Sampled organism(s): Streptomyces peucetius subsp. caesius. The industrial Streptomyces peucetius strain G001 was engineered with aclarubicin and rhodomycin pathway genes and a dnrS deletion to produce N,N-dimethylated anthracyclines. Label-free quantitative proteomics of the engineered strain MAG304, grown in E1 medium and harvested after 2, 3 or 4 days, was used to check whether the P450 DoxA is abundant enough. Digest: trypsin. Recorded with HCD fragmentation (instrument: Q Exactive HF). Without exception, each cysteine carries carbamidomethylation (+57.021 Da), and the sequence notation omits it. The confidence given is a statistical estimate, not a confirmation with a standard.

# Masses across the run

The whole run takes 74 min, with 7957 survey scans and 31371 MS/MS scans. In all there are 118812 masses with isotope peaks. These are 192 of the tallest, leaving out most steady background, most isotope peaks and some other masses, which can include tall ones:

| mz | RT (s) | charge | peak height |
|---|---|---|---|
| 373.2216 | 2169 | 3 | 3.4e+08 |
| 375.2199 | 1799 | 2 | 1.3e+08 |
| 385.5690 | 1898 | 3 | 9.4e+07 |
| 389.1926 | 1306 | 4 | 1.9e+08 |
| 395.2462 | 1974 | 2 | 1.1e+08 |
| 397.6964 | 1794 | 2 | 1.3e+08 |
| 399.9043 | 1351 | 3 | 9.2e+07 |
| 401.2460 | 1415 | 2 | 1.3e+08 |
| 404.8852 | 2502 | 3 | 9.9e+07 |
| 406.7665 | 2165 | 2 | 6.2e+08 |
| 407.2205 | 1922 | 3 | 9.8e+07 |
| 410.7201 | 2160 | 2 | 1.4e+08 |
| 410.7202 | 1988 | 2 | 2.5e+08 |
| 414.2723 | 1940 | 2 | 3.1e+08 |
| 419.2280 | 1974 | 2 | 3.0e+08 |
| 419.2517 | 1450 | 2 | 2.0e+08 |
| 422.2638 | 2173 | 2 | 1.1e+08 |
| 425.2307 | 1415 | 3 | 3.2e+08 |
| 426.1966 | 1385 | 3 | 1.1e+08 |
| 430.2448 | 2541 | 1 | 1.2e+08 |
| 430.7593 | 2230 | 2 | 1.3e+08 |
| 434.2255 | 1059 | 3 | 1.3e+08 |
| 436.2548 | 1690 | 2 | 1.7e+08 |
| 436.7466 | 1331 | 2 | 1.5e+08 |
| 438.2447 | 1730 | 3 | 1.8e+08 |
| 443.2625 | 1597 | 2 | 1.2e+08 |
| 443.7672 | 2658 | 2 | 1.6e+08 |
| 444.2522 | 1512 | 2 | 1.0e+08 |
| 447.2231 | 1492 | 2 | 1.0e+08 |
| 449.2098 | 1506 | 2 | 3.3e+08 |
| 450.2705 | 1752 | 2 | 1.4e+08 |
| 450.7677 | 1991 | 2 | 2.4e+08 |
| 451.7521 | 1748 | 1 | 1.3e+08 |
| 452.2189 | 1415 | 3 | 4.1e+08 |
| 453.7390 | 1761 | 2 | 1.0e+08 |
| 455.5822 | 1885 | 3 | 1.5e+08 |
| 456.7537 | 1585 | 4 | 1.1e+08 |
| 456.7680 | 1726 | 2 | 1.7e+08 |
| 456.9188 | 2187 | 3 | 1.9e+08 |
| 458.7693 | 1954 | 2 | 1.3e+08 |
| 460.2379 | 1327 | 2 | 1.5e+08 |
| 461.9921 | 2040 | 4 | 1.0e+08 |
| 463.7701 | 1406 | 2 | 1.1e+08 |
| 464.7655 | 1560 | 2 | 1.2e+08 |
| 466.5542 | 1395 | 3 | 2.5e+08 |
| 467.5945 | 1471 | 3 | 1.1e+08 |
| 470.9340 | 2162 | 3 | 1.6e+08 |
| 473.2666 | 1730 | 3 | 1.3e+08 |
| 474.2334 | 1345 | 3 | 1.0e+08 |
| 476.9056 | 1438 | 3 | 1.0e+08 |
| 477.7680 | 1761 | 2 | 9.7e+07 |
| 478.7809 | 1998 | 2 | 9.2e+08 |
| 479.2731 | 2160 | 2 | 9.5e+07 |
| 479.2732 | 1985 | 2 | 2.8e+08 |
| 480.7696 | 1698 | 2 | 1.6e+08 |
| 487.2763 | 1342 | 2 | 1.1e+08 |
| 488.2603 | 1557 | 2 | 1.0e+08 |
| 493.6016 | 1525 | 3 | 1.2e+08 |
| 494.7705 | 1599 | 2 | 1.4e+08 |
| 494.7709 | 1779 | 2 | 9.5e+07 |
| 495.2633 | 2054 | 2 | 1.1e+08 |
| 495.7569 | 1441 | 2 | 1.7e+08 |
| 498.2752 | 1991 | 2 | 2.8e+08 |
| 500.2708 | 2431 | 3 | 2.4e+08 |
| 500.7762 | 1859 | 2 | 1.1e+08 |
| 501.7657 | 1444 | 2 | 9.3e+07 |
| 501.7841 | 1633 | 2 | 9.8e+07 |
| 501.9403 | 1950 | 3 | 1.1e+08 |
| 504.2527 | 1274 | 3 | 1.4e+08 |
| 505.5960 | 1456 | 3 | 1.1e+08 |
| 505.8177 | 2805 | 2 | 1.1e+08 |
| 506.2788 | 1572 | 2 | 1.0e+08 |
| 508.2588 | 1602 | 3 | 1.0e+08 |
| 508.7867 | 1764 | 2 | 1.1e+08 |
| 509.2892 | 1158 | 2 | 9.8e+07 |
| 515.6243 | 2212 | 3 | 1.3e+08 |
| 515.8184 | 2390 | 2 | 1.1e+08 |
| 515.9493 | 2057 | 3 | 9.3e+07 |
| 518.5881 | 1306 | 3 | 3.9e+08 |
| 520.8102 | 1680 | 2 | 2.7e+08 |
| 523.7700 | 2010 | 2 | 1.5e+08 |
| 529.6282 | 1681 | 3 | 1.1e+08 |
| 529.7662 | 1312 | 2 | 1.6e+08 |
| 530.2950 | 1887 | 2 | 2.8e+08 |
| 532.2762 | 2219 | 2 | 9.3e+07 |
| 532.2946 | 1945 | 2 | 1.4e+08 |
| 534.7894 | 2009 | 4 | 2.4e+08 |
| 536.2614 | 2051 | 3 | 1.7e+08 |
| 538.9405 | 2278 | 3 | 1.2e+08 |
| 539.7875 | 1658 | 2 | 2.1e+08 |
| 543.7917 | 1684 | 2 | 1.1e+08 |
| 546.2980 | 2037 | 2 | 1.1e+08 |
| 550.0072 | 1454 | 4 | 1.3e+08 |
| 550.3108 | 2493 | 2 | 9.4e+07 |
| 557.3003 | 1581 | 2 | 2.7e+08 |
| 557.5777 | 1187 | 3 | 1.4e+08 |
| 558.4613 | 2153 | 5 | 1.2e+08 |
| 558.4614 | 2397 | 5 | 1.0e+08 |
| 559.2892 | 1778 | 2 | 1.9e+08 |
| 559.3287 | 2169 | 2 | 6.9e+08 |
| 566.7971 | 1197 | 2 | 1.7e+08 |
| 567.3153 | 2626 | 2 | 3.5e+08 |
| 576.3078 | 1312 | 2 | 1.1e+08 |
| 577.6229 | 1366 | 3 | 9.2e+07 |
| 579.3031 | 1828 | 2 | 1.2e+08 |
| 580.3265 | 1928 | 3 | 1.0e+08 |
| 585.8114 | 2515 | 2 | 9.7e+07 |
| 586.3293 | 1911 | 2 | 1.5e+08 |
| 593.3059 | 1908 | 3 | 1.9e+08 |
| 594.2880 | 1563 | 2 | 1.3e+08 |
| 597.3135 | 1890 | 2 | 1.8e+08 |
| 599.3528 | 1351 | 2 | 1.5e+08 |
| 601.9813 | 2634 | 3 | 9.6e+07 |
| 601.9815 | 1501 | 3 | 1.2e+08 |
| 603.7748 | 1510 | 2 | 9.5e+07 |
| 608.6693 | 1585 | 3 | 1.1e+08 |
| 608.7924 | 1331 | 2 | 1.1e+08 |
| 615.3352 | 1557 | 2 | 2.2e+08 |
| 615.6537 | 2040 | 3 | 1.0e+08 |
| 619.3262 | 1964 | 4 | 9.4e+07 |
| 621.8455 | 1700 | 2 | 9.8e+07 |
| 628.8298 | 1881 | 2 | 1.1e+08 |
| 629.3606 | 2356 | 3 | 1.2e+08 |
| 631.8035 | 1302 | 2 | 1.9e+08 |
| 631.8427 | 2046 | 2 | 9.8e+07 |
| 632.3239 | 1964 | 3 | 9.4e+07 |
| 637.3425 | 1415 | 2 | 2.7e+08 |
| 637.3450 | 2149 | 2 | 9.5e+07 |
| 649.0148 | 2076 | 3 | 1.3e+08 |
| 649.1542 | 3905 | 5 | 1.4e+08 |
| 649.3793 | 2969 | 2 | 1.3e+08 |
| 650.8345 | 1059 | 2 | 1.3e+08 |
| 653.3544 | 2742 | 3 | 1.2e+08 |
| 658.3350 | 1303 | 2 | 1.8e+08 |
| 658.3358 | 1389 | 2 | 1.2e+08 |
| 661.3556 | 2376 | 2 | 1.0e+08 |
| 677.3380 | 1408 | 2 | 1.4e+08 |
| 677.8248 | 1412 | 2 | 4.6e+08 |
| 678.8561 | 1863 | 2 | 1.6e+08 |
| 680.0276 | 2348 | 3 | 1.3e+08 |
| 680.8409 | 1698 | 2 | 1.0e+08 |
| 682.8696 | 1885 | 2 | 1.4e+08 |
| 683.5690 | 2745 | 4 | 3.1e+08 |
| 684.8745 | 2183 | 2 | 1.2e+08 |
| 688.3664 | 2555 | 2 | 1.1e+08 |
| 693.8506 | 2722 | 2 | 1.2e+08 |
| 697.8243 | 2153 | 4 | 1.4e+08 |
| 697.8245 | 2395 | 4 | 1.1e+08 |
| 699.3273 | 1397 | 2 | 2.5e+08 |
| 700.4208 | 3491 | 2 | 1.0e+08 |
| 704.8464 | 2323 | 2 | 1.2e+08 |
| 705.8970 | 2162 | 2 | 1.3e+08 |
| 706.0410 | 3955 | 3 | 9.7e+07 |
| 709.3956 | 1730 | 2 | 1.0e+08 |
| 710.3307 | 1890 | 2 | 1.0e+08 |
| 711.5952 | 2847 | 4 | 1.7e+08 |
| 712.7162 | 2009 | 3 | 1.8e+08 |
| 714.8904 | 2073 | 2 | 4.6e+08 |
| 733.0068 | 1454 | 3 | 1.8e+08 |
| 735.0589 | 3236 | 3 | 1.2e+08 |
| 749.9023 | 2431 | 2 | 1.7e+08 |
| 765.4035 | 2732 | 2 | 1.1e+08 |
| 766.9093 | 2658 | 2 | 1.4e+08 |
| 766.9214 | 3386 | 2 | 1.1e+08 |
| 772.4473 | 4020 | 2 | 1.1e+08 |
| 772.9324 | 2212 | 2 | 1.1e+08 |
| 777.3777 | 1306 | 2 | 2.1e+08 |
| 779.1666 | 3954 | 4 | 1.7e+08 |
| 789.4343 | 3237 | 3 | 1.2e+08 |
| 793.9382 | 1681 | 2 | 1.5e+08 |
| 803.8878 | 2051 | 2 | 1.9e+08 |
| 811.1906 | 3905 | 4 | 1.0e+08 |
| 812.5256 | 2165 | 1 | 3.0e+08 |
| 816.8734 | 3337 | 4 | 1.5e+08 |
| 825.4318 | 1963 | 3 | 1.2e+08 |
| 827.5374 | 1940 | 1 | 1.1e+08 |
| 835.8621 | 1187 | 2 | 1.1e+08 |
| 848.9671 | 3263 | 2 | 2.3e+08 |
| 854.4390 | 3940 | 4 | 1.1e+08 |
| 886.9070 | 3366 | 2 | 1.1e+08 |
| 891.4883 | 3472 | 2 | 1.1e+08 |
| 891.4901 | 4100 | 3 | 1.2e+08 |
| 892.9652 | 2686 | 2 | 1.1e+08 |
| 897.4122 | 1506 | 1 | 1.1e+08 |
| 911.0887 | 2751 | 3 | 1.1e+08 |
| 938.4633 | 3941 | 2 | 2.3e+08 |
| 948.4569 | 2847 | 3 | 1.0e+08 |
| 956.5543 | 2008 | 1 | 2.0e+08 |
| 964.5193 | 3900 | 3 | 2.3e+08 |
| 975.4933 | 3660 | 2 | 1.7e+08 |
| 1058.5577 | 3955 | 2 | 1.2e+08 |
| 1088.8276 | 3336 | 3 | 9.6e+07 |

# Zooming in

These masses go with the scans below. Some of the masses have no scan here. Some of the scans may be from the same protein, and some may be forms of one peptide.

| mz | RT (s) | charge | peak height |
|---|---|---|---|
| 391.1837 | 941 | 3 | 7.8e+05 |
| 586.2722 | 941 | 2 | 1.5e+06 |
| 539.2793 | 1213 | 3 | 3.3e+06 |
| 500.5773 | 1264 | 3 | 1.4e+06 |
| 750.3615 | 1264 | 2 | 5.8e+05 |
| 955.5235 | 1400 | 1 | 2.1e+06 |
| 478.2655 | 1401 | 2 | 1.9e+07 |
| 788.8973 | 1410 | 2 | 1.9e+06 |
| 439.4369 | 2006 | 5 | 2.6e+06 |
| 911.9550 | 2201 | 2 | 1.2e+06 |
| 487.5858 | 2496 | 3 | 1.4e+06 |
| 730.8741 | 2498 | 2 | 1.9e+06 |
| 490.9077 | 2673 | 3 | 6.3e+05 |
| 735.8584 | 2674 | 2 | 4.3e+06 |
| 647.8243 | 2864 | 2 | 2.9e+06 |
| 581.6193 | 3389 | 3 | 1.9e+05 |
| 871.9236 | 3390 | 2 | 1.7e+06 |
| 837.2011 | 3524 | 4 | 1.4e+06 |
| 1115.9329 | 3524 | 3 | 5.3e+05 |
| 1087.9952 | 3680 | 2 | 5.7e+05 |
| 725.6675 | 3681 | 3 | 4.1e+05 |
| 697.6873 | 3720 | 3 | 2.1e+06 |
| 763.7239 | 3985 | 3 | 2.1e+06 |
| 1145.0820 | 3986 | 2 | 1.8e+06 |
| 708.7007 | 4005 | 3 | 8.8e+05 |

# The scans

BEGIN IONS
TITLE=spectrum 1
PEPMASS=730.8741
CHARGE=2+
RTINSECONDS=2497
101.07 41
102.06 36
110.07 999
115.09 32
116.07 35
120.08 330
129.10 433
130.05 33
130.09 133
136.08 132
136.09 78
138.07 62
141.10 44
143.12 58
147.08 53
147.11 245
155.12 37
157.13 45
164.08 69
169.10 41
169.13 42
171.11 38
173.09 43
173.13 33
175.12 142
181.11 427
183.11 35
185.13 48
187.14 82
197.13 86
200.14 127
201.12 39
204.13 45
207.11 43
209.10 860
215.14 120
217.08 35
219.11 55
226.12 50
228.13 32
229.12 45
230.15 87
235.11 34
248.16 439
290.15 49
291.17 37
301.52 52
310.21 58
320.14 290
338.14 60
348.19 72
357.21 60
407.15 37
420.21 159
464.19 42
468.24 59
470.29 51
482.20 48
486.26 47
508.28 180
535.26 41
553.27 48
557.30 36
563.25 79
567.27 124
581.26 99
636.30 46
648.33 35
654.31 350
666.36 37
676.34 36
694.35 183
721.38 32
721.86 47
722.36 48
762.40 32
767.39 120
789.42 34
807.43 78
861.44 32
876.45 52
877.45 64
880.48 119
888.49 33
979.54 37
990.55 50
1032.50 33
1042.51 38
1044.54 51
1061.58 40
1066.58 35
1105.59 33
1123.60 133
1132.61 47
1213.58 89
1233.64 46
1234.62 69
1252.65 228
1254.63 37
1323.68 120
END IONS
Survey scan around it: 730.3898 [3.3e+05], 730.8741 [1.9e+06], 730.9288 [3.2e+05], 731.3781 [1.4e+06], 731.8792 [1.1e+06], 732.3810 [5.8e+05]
Peak identities:
* 147.11 = y1 +K
* 248.16 = y2 +T
* 420.21 = y4 +GD
* 567.27 = y5 +F
* 654.31 = y6 +S
* 767.39 = y7 +I
* 880.48 = y8 +L
* 979.54 = y9 +V
* 1066.58 = y10 +S
* 1123.60 = y11 +G
* 1252.65 = y12 +E
* 1323.68 = y13 +A
* 209.10 = b2 +HA
* 338.14 = b3 +E
* 482.20 = b5 +GS
* 694.35 = b7 +VL
* 807.43 = b8 +I
* 1213.58 = b12
* 129.10 = y1-H2O
* 130.09 = y1-NH3
* 230.15 = y2-H2O
* 636.30 = y6-H2O
* 1105.59 = y11-H2O
* 320.14 = b3-H2O
* 464.19 = b5-H2O
* 563.25 = b6-H2O
* 676.34 = b7-H2O
* 789.42 = b8-H2O
* 181.11 = a2
* 722.36 = precursor-NH3++
* 173.13 = int. IS-CO
* 183.11 = int. IS-H2O
* 201.12 = int. IS
* 207.11 = int. SF-CO
* 217.08 = int. DT
* 235.11 = int. SF
* 357.21 = int. GSVL
* 407.15 = int. SFGD
* 102.06 = imm. E
* 110.07 = imm. H
* 120.08 = imm. F
Putative peptide: HAEGSVLISFGDTK
Confidence in the match: 99%
Protein: Ribonuclease PH (rph, A0ABY6I996)

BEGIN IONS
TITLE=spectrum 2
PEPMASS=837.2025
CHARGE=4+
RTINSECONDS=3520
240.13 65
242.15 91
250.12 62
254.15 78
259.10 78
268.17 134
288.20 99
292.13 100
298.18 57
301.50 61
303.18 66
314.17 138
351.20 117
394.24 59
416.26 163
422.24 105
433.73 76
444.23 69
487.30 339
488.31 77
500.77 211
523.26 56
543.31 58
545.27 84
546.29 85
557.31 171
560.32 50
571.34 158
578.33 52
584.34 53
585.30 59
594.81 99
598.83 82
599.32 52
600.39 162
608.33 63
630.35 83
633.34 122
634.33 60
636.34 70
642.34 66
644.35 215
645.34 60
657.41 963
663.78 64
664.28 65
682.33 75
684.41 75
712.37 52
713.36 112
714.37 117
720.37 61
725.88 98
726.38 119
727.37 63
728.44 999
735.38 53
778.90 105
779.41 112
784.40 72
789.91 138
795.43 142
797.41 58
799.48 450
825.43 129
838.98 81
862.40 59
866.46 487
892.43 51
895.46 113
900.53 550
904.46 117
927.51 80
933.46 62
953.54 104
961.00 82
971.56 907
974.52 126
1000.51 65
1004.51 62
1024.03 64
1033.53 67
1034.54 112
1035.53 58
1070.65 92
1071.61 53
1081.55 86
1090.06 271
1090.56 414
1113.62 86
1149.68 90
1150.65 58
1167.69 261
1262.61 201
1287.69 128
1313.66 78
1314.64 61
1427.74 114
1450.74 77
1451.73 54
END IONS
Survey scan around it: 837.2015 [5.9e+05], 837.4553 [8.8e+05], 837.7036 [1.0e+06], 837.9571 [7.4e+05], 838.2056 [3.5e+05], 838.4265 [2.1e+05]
Peak identities:
* 288.20 = y2 +LR
* 416.26 = y3 +Q
* 487.30 = y4 +A
* 600.39 = y5 +L
* 657.41 = y6 +G
* 728.44 = y7 +A
* 799.48 = y8 +A
* 900.53 = y9 +T
* 971.56 = y10 +A
* 1070.65 = y11 +V
* 1167.69 = y12 +P
* 584.34 = y12++
* 545.27 = b5
* 682.33 = b6 +H
* 795.43 = b7 +L
* 866.46 = b8 +A
* 433.73 = b8++
* 1034.54 = b10 +PA
* 546.29 = b11++ +G
* 594.81 = b12++ +P
* 1287.69 = b13 +V
* 644.35 = b13++
* 1450.74 = b14 +Y
* 725.88 = b14++
* 789.91 = b15++ +Q
* 825.43 = b16++ +A
* 904.46 = b18++ +GT
* 961.00 = b19++ +L
* 1004.51 = b20++ +S
* 1090.06 = b22++ +GN
* 953.54 = y10-H2O
* 1149.68 = y12-H2O
* 1150.65 = y12-NH3
* 895.46 = b18-H2O++
* 1024.03 = b21-H2O++
* 1081.55 = b22-NH3++
* 240.13 = int. APA
* 242.15 = int. QL
* 254.15 = int. GPV
* 259.10 = int. SGN
* 268.17 = int. PVA
* 292.13 = int. YQ
* 422.24 = int. PAGPV
* 726.38 = b14++ isotope
* 1090.56 = b22++ isotope
Putative peptide: KDVMAHLAPAGPVYQAGTLSGNPVATAAGLAQLR
Confidence in the match: 99%
Protein: Glutamate-1-semialdehyde 2,1-aminomutase (hemL, A0ABY6IBV6)

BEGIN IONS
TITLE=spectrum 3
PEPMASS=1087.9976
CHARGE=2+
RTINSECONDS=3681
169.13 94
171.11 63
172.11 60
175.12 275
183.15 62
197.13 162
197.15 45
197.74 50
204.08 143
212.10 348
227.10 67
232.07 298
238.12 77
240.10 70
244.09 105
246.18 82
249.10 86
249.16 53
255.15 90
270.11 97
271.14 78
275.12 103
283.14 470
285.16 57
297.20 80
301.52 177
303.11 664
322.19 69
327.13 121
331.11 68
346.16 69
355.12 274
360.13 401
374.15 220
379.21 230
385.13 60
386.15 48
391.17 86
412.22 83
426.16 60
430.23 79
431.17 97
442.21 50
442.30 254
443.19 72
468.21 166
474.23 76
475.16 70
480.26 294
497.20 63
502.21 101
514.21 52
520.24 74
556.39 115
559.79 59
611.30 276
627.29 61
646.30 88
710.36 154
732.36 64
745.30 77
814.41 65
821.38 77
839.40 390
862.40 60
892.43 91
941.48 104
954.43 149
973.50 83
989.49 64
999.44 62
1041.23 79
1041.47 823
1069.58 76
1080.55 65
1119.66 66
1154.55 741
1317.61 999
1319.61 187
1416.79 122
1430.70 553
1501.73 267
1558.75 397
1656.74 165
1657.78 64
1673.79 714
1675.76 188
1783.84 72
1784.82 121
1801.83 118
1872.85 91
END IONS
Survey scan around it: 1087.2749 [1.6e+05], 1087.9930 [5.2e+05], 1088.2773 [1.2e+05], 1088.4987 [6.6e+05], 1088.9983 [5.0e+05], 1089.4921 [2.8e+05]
Peak identities:
* 175.12 = y1 +R
* 322.19 = y2 +F
* 379.21 = y3 +G
* 480.26 = y4 +T
* 611.30 = y5 +M
* 710.36 = y6 +V
* 839.40 = y7 +E
* 954.43 = y8 +D
* 1041.47 = y9 +S
* 1154.55 = y10 +I
* 1317.61 = y11 +Y
* 1430.70 = y12 +L
* 1501.73 = y13 +A
* 1558.75 = y14 +G
* 1673.79 = y15 +N[Deamidated]
* 1801.83 = y16 +Q
* 1872.85 = y17 +A
* 303.11 = b3 +AAC
* 374.15 = b4 +A
* 502.21 = b5 +Q
* 745.30 = b8 +N[Deamidated]GA
* 821.38 = y7-H2O
* 1656.74 = y15-NH3
* 1783.84 = y16-H2O
* 1784.82 = y16-NH3
* 892.43 = y16-H2O++
* 275.12 = a3
* 204.08 = int. AC-CO
* 232.07 = int. AC
* 244.09 = int. QN[Deamidated]
* 360.13 = int. CAQ
* 431.17 = int. ACAQ
Putative peptide: AACAQN[Deamidated]GALYISDEVMTGFR
Confidence in the match: 99%
Protein: Glutamate-1-semialdehyde 2,1-aminomutase (hemL, A0ABY6IBV6)

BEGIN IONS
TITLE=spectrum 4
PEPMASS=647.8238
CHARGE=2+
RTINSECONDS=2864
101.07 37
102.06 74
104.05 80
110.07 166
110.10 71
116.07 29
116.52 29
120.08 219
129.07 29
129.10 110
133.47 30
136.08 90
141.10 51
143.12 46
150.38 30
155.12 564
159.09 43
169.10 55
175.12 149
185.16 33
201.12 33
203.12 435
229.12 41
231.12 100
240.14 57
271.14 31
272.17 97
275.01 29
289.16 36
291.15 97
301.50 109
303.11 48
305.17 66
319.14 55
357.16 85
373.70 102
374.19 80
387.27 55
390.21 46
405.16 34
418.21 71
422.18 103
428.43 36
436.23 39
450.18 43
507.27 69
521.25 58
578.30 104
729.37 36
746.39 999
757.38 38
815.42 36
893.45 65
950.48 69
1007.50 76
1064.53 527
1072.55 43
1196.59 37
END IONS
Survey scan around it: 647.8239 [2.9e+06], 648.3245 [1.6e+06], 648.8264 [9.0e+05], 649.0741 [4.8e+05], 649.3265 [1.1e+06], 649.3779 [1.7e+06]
Peak identities:
* 175.12 = y1 +R
* 289.16 = y3 +GG
* 436.23 = y4 +F
* 507.27 = y5 +A
* 578.30 = y6 +A
* 746.39 = y8 +PA
* 373.70 = y8++
* 893.45 = y9 +F
* 950.48 = y10 +G
* 1007.50 = y11 +G
* 1064.53 = y12 +G
* 231.12 = b2 +VM
* 729.37 = y8-NH3
* 203.12 = a2
* 141.10 = int. PA-CO
* 169.10 = int. PA
* 240.14 = int. PAA
* 303.11 = int. MGGG
* 319.14 = int. GGGF
* 104.05 = imm. M
* 120.08 = imm. F
Putative peptide: VMGGGFPAAAFGGR
Confidence in the match: 99%
Protein: Glutamate-1-semialdehyde 2,1-aminomutase (hemL, A0ABY6IBV6)

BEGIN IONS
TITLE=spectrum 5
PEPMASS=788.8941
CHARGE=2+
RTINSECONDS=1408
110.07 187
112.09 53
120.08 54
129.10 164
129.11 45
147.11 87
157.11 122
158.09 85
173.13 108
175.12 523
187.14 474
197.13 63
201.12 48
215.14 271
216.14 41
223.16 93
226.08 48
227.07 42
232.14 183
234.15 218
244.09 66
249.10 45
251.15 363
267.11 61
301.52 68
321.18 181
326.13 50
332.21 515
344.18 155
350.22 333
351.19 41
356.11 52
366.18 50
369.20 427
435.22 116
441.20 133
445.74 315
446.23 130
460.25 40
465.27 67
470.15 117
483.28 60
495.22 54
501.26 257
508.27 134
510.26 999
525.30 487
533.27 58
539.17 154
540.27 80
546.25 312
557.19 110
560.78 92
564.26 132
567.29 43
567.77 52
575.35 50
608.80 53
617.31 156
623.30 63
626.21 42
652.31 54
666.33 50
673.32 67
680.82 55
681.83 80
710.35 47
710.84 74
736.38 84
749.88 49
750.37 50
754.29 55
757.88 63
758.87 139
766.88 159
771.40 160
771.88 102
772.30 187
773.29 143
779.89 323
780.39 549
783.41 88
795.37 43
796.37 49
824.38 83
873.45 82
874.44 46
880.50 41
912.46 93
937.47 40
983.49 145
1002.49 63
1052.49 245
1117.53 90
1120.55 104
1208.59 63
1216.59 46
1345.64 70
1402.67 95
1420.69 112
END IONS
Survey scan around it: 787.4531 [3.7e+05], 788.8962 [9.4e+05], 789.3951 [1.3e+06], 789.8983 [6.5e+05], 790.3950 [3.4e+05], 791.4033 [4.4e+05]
Peak identities: no assignments
Putative peptide: no reliable match

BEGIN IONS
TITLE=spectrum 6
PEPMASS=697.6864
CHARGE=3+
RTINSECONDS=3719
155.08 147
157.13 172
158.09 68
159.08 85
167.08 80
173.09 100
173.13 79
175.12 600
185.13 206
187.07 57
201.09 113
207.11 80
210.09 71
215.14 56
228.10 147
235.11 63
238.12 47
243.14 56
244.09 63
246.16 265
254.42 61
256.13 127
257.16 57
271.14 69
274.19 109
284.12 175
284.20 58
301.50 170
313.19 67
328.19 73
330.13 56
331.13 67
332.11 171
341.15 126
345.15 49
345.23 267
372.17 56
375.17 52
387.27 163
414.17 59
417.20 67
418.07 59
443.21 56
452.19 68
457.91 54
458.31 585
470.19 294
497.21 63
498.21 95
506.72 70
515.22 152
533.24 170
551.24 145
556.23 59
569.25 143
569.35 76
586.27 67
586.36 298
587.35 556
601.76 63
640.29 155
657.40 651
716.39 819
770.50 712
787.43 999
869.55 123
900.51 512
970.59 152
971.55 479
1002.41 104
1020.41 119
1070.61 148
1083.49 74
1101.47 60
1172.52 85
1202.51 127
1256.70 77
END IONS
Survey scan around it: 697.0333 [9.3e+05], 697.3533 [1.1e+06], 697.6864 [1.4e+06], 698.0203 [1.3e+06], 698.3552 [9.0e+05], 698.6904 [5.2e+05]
Peak identities:
* 175.12 = y1 +R
* 246.16 = y2 +A
* 345.23 = y3 +V
* 458.31 = y4 +I
* 587.35 = y5 +E
* 716.39 = y6 +E
* 787.43 = y7 +A
* 900.51 = y8 +L
* 971.55 = y9 +A
* 1070.61 = y10 +V
* 1256.70 = y12 +GE
* 159.08 = b2 +GT
* 551.24 = b6
* 158.09 = y1-NH3
* 328.19 = y3-NH3
* 569.35 = y5-H2O
* 228.10 = b3-H2O
* 375.17 = b4-H2O
* 533.24 = b6-H2O
* 1002.41 = b11-H2O
* 1101.47 = b12-H2O
* 1172.52 = b13-H2O
* 155.08 = int. PG
* 157.13 = int. AL-CO
* 173.09 = int. AE-CO
* 185.13 = int. AL
* 187.07 = int. GE
* 201.09 = int. AE
* 207.11 = int. SF-CO
* 215.14 = int. EI-CO
* 235.11 = int. SF
* 238.12 = int. GTP-H2O
* 243.14 = int. EI
* 244.09 = int. GEG
* 256.13 = int. GTP
* 284.12 = int. PGE
* 284.20 = int. VAL
* 341.15 = int. PGEG
* 372.17 = int. EEI
* 470.19 = int. PGEGE
* 569.25 = int. PGEGEV
Putative peptide: GTSFGTPGEGEVALAEEIVAR as its M+1 isotope
Confidence in the match: 99%
Protein: Glutamate-1-semialdehyde 2,1-aminomutase (hemL, A0ABY6IBV6)

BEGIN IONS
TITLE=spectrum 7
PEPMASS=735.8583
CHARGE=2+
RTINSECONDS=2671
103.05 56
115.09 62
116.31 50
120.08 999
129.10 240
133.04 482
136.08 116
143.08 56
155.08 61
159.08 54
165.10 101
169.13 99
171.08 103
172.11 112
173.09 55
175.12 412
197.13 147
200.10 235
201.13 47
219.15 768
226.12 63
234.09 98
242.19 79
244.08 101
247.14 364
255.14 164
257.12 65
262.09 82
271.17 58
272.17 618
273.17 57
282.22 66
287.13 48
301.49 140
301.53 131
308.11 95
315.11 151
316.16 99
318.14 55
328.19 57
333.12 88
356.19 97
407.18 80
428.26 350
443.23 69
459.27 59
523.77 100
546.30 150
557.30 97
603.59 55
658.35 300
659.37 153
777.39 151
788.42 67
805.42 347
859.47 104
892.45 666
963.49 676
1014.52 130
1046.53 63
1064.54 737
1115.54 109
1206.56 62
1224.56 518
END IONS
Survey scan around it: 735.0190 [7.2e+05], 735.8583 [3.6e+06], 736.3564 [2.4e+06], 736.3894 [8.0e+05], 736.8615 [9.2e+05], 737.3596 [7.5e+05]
Peak identities:
* 175.12 = y1 +R
* 272.17 = y2 +P
* 428.26 = y4 +GV
* 557.30 = y5 +E
* 658.35 = y6 +T
* 805.42 = y7 +F
* 892.45 = y8 +S
* 963.49 = y9 +A
* 1064.54 = y10 +T
* 1224.56 = y11 +C
* 247.14 = b2 +VF
* 407.18 = b3 +C
* 255.14 = y2-NH3
* 1046.53 = y10-H2O
* 523.77 = y10-H2O++
* 1206.56 = y11-H2O
* 219.15 = a2
* 155.08 = int. TA-H2O
* 159.08 = int. AS
* 169.13 = int. VP-CO
* 173.09 = int. TA
* 197.13 = int. VP
* 234.09 = int. CT-CO
* 244.08 = int. CT-H2O
* 262.09 = int. CT
* 308.11 = int. FC
* 315.11 = int. CTA-H2O
* 333.12 = int. CTA
* 120.08 = imm. F
* 133.04 = imm. C(cam)
Putative peptide: VFCTASFTEGVPR
Confidence in the match: 99%
Protein: Ribonuclease PH (rph, A0ABY6I996)

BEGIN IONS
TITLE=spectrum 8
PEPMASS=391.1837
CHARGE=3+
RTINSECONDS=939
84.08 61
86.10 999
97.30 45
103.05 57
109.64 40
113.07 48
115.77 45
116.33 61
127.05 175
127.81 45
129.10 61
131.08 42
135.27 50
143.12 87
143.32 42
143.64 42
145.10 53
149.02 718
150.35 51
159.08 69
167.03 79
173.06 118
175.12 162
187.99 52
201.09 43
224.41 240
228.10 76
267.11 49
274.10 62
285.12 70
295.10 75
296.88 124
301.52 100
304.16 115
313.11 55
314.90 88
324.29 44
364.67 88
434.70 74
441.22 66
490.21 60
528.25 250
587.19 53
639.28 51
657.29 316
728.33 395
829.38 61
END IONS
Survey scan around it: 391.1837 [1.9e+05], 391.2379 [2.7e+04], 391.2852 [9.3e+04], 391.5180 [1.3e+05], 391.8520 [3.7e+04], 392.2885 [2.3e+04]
Peak identities:
* 175.12 = y1 +R
* 304.16 = y2 +E
* 441.22 = y3 +H
* 528.25 = y4 +S
* 657.29 = y5 +E
* 728.33 = y6 +A
* 364.67 = y6++
* 829.38 = y7 +T
* 434.70 = b9++
* 639.28 = y5-H2O
* 490.21 = b10-H2O++
* 143.12 = a2
* 131.08 = int. GT-CO
* 159.08 = int. GT
* 173.06 = int. GD
* 267.11 = int. HE
* 274.10 = int. DGT
* 86.10 = imm. L/I
Putative peptide: LGDGTAESHER
Confidence in the match: 99%

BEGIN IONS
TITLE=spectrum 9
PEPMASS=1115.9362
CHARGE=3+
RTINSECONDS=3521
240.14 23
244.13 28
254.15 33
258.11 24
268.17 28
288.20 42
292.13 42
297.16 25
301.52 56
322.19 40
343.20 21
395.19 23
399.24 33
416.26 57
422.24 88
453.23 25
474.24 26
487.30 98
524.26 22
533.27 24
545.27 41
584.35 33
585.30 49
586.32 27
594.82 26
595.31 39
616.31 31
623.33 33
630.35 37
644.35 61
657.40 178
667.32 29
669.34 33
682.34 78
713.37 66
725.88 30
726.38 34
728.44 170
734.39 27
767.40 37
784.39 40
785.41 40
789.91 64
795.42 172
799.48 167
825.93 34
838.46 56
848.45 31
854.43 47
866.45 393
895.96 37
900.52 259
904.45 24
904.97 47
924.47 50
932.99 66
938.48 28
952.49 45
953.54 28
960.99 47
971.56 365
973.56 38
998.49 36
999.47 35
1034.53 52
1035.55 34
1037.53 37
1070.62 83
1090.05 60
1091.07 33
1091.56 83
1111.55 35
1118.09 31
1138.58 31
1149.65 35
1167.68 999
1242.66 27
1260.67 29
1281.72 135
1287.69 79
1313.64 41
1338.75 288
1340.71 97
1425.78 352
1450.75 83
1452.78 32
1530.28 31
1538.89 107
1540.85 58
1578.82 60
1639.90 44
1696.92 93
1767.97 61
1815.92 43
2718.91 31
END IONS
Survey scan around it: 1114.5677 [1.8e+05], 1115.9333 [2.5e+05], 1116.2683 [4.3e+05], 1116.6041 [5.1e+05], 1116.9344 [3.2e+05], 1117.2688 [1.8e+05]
Same neutral mass as scan 2, at another charge and at about the same time. Recurring here: scan 2's y4, y6, y7, y8, y9, y10, y12 and y12++.
Peak identities:
* 288.20 = y2 +LR
* 416.26 = y3 +Q
* 487.30 = y4 +A
* 657.40 = y6 +GL
* 728.44 = y7 +A
* 799.48 = y8 +A
* 900.52 = y9 +T
* 971.56 = y10 +A
* 1070.62 = y11 +V
* 1167.68 = y12 +P
* 584.35 = y12++
* 1281.72 = y13 +N
* 1338.75 = y14 +G
* 1425.78 = y15 +S
* 1538.89 = y16 +L
* 1639.90 = y17 +T
* 1696.92 = y18 +G
* 1767.97 = y19 +A
* 244.13 = b2 +KD
* 343.20 = b3 +V
* 474.24 = b4 +M
* 545.27 = b5 +A
* 682.34 = b6 +H
* 795.42 = b7 +L
* 866.45 = b8 +A
* 1034.53 = b10 +PA
* 1091.56 = b11 +G
* 594.82 = b12++ +P
* 1287.69 = b13 +V
* 644.35 = b13++
* 1450.75 = b14 +Y
* 725.88 = b14++
* 1578.82 = b15 +Q
* 789.91 = b15++
* 904.45 = b18++ +AGT
* 960.99 = b19++ +L
* 1090.05 = b22++ +SGN
* 1138.58 = b23++ +P
* 399.24 = y3-NH3
* 953.54 = y10-H2O
* 848.45 = b8-H2O
* 895.96 = b18-NH3++
* 952.49 = b19-NH3++
* 838.46 = a8
* 240.14 = int. APA
* 254.15 = int. GPV
* 268.17 = int. PVA
* 292.13 = int. YQ
* 297.16 = int. APAG
* 322.19 = int. AHL
* 422.24 = int. PAGPV
* 453.23 = int. MAHL
* 585.30 = int. PAGPVY
* 616.31 = int. PVYQAG
* 726.38 = b14++ isotope
Putative peptide: KDVMAHLAPAGPVYQAGTLSGNPVATAAGLAQLR
Confidence in the match: 99%
Protein: Glutamate-1-semialdehyde 2,1-aminomutase (hemL, A0ABY6IBV6)

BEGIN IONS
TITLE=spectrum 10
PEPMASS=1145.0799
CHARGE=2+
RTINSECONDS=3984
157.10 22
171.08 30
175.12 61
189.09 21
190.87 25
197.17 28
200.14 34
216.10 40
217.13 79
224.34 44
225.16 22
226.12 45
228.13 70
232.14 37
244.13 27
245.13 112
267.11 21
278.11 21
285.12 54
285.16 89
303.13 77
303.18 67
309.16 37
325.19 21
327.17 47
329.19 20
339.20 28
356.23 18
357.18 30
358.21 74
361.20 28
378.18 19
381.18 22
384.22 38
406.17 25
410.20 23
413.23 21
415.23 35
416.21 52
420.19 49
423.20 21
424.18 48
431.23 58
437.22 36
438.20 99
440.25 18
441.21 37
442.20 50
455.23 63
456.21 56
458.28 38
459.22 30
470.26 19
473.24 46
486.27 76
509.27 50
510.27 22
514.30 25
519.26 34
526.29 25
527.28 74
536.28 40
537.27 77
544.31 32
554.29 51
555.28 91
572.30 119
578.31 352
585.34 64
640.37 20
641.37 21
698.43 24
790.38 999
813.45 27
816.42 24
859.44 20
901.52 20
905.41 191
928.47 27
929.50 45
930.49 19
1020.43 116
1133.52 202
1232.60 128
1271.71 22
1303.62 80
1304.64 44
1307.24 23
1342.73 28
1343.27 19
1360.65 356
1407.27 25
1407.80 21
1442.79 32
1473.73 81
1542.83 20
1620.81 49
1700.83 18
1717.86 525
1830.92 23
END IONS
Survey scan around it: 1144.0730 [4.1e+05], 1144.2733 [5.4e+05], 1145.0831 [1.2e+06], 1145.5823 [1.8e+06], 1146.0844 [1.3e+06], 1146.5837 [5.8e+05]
Peak identities:
* 175.12 = y1 +R
* 232.14 = y2 +G
* 303.18 = y3 +A
* 431.23 = y4 +Q
* 578.31 = y5 +F
* 790.38 = y7 +PD
* 905.41 = y8 +D
* 1020.43 = y9 +D
* 1133.52 = y10 +L
* 1232.60 = y11 +V
* 1303.62 = y12 +A
* 1360.65 = y13 +G
* 1473.73 = y14 +L
* 1620.81 = y15 +F
* 1717.86 = y16 +P
* 859.44 = y16++
* 1830.92 = y17 +L
* 157.10 = b2 +GV
* 244.13 = b3 +S
* 459.22 = b5 +TN
* 572.30 = b6 +L
* 816.42 = b8 +PF
* 929.50 = b9 +L
* 413.23 = y4-H2O
* 1700.83 = y16-NH3
* 226.12 = b3-H2O
* 327.17 = b4-H2O
* 441.21 = b5-H2O
* 442.20 = b5-NH3
* 554.29 = b6-H2O
* 555.28 = b6-NH3
* 544.31 = a6
* 901.52 = a9
* 171.08 = int. ST-H2O
* 189.09 = int. ST
* 200.14 = int. NL-CO
* 216.10 = int. TN
* 217.13 = int. PF-CO
* 228.13 = int. NL
* 245.13 = int. PF
* 325.19 = int. NLP
* 358.21 = int. LPF
* 415.23 = int. PFLG
* 416.21 = int. STNL
* 486.27 = int. PFLGA
* 585.34 = int. PFLGAV
Putative peptide: GVSTNLPFLGAVLDDPDFQAGR
Confidence in the match: 99%

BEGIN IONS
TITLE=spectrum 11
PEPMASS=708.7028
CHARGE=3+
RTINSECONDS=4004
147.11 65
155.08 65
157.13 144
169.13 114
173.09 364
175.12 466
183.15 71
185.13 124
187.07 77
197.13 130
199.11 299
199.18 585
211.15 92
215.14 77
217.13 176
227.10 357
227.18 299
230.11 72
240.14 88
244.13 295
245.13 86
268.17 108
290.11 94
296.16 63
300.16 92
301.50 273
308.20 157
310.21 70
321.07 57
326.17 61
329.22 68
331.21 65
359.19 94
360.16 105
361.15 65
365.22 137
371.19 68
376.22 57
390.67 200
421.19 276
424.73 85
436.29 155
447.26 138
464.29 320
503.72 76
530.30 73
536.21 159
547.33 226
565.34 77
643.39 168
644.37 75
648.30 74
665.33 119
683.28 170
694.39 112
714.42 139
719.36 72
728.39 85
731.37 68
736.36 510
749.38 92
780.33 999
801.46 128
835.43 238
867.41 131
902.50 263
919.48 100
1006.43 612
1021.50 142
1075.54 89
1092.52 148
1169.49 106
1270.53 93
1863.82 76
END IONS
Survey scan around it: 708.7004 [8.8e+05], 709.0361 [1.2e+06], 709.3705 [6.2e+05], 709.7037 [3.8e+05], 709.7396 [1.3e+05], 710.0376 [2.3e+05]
Peak identities:
* 147.11 = y1 +K
* 376.22 = y3 +QT
* 447.26 = y4 +A
* 665.33 = y5 +W[Dioxidation]
* 736.36 = y6 +A
* 835.43 = y7 +V
* 1021.50 = y9 +DA
* 1092.52 = y10 +A
* 173.09 = b2 +TA
* 244.13 = b3 +A
* 749.38 = b8
* 919.48 = b10 +VA
* 359.19 = y3-NH3
* 648.30 = y5-NH3
* 155.08 = b2-H2O
* 731.37 = b8-H2O
* 230.11 = int. TGA
* 300.16 = int. LAD
* 361.15 = int. AW[Dioxidation]A
Putative peptide: TAAITGAYVALADAVAW[Dioxidation]AQTK
Confidence in the match: 90%
Protein: Ribonuclease PH (rph, A0ABY6I996)

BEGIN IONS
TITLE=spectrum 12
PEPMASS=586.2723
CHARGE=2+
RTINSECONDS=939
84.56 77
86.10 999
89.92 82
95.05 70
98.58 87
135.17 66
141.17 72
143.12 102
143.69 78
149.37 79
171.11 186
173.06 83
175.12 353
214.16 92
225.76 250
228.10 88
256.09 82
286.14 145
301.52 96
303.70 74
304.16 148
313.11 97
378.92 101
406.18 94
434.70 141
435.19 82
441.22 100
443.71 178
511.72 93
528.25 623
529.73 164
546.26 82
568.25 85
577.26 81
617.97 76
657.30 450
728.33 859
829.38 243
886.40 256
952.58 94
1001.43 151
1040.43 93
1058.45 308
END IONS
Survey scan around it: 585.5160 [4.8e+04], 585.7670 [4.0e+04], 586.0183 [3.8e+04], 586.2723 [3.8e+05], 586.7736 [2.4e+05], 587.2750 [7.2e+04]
Same neutral mass as scan 8, in a different charge state and at about the same time. The peaks in common include that scan's y1, y2, y3, y4, y5, y6 and y7.
Peak identities:
* 175.12 = y1 +R
* 304.16 = y2 +E
* 441.22 = y3 +H
* 528.25 = y4 +S
* 657.30 = y5 +E
* 728.33 = y6 +A
* 829.38 = y7 +T
* 886.40 = y8 +G
* 443.71 = y8++
* 1001.43 = y9 +D
* 1058.45 = y10 +G
* 529.73 = y10++
* 171.11 = b2 +LG
* 286.14 = b3 +D
* 435.19 = y8-NH3++
* 1040.43 = y10-H2O
* 143.12 = a2
* 577.26 = precursor-H2O++
* 173.06 = int. GD
* 86.10 = imm. L/I
Putative peptide: LGDGTAESHER
Confidence in the match: 99%

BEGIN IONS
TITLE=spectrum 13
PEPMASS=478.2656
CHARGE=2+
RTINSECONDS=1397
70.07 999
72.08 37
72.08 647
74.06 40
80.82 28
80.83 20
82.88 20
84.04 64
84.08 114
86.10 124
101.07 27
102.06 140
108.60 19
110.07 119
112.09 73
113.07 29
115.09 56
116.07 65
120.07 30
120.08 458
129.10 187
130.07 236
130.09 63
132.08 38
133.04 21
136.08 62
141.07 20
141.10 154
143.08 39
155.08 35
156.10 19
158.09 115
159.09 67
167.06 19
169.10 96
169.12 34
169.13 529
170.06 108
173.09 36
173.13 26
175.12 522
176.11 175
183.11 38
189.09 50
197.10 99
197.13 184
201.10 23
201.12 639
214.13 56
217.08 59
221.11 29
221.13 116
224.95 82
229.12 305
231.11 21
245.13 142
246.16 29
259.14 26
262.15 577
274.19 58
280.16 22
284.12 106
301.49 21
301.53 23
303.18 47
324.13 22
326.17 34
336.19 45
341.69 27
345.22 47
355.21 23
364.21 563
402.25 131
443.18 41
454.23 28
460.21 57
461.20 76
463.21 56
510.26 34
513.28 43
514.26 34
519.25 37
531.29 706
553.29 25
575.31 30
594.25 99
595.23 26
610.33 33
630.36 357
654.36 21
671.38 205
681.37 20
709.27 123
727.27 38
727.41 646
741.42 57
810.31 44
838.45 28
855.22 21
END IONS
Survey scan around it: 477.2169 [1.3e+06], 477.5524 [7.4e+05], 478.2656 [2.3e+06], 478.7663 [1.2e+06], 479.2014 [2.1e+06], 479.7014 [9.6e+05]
Peak identities:
* 175.12 = y1 +R
* 274.19 = y2 +V
* 402.25 = y3 +Q
* 531.29 = y4 +E
* 630.36 = y5 +V
* 727.41 = y6 +P
* 364.21 = y6++
* 229.12 = b2 +VE
* 326.17 = b3 +P
* 158.09 = y1-NH3
* 513.28 = y4-H2O
* 514.26 = y4-NH3
* 838.45 = y7-H2O
* 201.12 = a2
* 169.13 = int. PV-CO
* 197.13 = int. PV
* 454.23 = int. PVEQ
* 70.07 = imm. P
* 72.08 = imm. V
* 84.04 = imm. E-H2O
* 101.07 = imm. Q
* 102.06 = imm. E
* 112.09 = imm. R-NH3
Putative peptide: VEPVEQVR
Confidence in the match: 99%
Protein: Glutamate-1-semialdehyde 2,1-aminomutase (hemL, A0ABY6IBV6)
Likely co-fragmented peptide: FTDMCGAR (2+), giving y2 246.16, y3 303.18, y4 463.21, y5 594.25, y6 709.27

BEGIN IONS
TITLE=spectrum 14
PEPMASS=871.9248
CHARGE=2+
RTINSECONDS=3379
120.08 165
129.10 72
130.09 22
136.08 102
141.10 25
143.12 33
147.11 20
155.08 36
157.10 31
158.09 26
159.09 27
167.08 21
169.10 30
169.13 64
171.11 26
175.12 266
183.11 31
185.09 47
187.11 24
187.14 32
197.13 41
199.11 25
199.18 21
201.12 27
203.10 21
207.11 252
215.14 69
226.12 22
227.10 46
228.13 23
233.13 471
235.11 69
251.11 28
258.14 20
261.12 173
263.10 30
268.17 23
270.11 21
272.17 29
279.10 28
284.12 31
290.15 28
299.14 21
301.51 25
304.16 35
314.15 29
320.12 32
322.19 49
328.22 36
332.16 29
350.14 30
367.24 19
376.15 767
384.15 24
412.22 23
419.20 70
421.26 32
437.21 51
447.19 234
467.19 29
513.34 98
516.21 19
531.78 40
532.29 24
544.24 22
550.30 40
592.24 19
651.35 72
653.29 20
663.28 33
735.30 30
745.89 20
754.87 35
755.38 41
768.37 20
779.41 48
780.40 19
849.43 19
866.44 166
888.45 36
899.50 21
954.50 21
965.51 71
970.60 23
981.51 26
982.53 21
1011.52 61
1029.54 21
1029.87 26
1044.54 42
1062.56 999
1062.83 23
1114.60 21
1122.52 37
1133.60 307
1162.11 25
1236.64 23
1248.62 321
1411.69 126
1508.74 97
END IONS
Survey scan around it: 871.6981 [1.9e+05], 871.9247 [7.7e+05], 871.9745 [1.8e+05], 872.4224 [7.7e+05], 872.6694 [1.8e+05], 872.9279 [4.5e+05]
Peak identities:
* 175.12 = y1 +R
* 290.15 = y2 +D
* 437.21 = y3 +F
* 550.30 = y4 +L
* 651.35 = y5 +T
* 779.41 = y6 +Q
* 866.44 = y7 +S
* 965.51 = y8 +V
* 1062.56 = y9 +P
* 531.78 = y9++
* 1133.60 = y10 +A
* 1248.62 = y11 +D
* 1411.69 = y12 +Y
* 1508.74 = y13 +P
* 754.87 = y13++
* 235.11 = b2 +SF
* 332.16 = b3 +P
* 158.09 = y1-NH3
* 532.29 = y4-H2O
* 1044.54 = y9-H2O
* 314.15 = b3-H2O
* 592.24 = b5-H2O
* 663.28 = b6-H2O
* 207.11 = a2
* 304.16 = a3
* 141.10 = int. AP-CO
* 169.10 = int. AP
* 169.13 = int. PV-CO
* 187.11 = int. VS
* 187.14 = int. TL-CO
* 197.13 = int. PV
* 215.14 = int. TL
* 233.13 = int. PY-CO
* 251.11 = int. YD-CO
* 261.12 = int. PY
* 263.10 = int. FD
* 268.17 = int. APV
* 279.10 = int. YD
* 284.12 = int. DAP
* 350.14 = int. YDA
* 376.15 = int. PYD
* 412.22 = int. PVSQ
* 447.19 = int. PYDA
* 544.24 = int. PYDAP
* 120.08 = imm. F
* 136.08 = imm. Y
* 755.38 = y13++ isotope
Putative peptide: SFPYDAPVSQTLFDR
Confidence in the match: 99%
Protein: Glutamate-1-semialdehyde 2,1-aminomutase (hemL, A0ABY6IBV6)

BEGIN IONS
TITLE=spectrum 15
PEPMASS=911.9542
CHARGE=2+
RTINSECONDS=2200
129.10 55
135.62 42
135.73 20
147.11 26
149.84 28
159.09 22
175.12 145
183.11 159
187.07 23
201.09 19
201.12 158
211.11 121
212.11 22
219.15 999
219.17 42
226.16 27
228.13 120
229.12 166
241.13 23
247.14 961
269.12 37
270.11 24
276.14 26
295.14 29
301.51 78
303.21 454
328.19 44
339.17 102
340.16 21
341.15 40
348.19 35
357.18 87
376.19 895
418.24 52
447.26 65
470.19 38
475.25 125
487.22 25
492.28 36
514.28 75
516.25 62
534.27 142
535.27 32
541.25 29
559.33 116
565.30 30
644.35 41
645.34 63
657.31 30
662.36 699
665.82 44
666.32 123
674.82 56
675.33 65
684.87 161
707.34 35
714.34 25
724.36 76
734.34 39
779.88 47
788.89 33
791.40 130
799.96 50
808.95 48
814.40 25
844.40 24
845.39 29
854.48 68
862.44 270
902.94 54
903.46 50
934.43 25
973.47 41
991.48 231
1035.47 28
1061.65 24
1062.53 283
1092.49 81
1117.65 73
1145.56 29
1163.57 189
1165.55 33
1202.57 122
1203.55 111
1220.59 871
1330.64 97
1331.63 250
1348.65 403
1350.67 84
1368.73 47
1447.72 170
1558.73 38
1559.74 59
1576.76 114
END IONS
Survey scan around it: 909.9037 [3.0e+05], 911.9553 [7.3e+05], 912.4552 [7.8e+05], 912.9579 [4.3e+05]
Peak identities:
* 147.11 = y1 +K
* 303.21 = y2 +R
* 418.24 = y3 +D
* 662.36 = y5 +PF
* 791.40 = y6 +E
* 862.44 = y7 +A
* 991.48 = y8 +E
* 1062.53 = y9 +A
* 1163.57 = y10 +T
* 1220.59 = y11 +G
* 1348.65 = y12 +Q
* 674.82 = y12++
* 1447.72 = y13 +V
* 724.36 = y13++
* 1576.76 = y14 +E
* 788.89 = y14++
* 247.14 = b2 +FV
* 376.19 = b3 +E
* 475.25 = b4 +V
* 129.10 = y1-H2O
* 644.35 = y5-H2O
* 645.34 = y5-NH3
* 973.47 = y8-H2O
* 1145.56 = y10-H2O
* 1202.57 = y11-H2O
* 1203.55 = y11-NH3
* 1330.64 = y12-H2O
* 1331.63 = y12-NH3
* 665.82 = y12-H2O++
* 666.32 = y12-NH3++
* 1559.74 = y14-NH3
* 779.88 = y14-H2O++
* 219.15 = a2
* 348.19 = a3
* 447.26 = a4
* 902.94 = precursor-H2O++
* 201.09 = int. AE
* 201.12 = int. VE-CO
* 211.11 = int. VE-H2O
* 228.13 = int. VQ
* 229.12 = int. VE
* 328.19 = int. VEV
* 339.17 = int. EVQ-H2O
* 357.18 = int. EVQ
* 516.25 = int. PFDR
* 675.33 = y12++ isotope
Putative peptide: FVEVQGTAEAEPFDRK
Confidence in the match: 99%
Protein: Ribonuclease PH (rph, A0ABY6I996)

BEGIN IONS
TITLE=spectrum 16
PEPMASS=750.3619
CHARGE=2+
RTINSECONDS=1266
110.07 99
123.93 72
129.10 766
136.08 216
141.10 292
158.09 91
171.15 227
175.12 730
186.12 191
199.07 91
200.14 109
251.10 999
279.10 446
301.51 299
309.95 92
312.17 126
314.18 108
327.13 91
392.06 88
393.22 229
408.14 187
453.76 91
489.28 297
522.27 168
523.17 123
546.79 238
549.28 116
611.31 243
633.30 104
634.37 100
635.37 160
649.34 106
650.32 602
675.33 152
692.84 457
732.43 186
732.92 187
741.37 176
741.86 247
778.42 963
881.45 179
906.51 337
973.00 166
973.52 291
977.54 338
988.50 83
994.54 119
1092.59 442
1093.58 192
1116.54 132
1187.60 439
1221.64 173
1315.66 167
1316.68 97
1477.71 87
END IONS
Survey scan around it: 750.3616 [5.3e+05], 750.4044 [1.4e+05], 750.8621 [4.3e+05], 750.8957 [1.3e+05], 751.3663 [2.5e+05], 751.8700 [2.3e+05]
Peak identities:
* 175.12 = y1 +R
* 393.22 = y3 +AF
* 522.27 = y4 +E
* 650.32 = y5 +Q
* 778.42 = y6 +K
* 906.51 = y7 +K
* 453.76 = y7++
* 977.54 = y8 +A
* 489.28 = y8++
* 1092.59 = y9 +D
* 546.79 = y9++
* 1221.64 = y10 +E
* 611.31 = y10++
* 692.84 = y11++ +Y
* 279.10 = b2 +DY
* 408.14 = b3 +E
* 523.17 = b4 +D
* 158.09 = y1-NH3
* 633.30 = y5-NH3
* 251.10 = a2
* 741.37 = precursor-H2O++
* 200.14 = int. AK
* 136.08 = imm. Y
Putative peptide: DYEDAKKQEAFR
Confidence in the match: 99%
Protein: Glutamate-1-semialdehyde 2,1-aminomutase (hemL, A0ABY6IBV6)

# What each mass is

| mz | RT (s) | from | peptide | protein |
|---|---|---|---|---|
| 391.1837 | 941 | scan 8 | LGDGTAESHER | - |
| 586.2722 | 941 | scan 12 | LGDGTAESHER | - |
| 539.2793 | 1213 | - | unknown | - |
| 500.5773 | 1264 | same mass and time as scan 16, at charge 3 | DYEDAKKQEAFR | hemL |
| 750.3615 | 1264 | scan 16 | DYEDAKKQEAFR | hemL |
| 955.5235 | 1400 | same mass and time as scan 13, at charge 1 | VEPVEQVR | hemL |
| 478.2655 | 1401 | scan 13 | VEPVEQVR | hemL |
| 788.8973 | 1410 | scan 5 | unknown | - |
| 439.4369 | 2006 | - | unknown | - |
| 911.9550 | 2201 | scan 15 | FVEVQGTAEAEPFDRK | rph |
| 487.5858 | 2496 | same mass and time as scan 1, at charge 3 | HAEGSVLISFGDTK | rph |
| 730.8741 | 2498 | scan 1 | HAEGSVLISFGDTK | rph |
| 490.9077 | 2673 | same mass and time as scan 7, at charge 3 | VFCTASFTEGVPR | rph |
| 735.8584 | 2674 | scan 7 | VFCTASFTEGVPR | rph |
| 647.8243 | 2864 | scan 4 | VMGGGFPAAAFGGR | hemL |
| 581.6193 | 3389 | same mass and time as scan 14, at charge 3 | SFPYDAPVSQTLFDR | hemL |
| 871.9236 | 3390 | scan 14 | SFPYDAPVSQTLFDR | hemL |
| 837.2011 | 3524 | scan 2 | KDVMAHLAPAGPVYQAGTLSGNPVATAAGLAQLR | hemL |
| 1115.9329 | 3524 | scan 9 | KDVMAHLAPAGPVYQAGTLSGNPVATAAGLAQLR | hemL |
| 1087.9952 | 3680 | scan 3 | AACAQN[Deamidated]GALYISDEVMTGFR | hemL |
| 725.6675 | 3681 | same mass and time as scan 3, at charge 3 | AACAQN[Deamidated]GALYISDEVMTGFR | hemL |
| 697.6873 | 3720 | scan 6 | GTSFGTPGEGEVALAEEIVAR as its M+1 isotope | hemL |
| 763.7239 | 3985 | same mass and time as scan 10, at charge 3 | GVSTNLPFLGAVLDDPDFQAGR | - |
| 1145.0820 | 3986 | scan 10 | GVSTNLPFLGAVLDDPDFQAGR | - |
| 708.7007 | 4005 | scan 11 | TAAITGAYVALADAVAW[Dioxidation]AQTK | rph |

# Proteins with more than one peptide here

- Scans 1, 7, 11 and 15: 4 peptides of Ribonuclease PH (rph, A0ABY6I996). These scans cover residues 24-50, 128-148 and 200-215 of its 244 residues.
- Scans 2, 3, 4, 6, 9, 13, 14 and 16: 7 peptides of Glutamate-1-semialdehyde 2,1-aminomutase (hemL, A0ABY6IBV6). These scans cover residues 5-19, 91-119, 234-253, 275-322 and 374-385 of its 438 residues.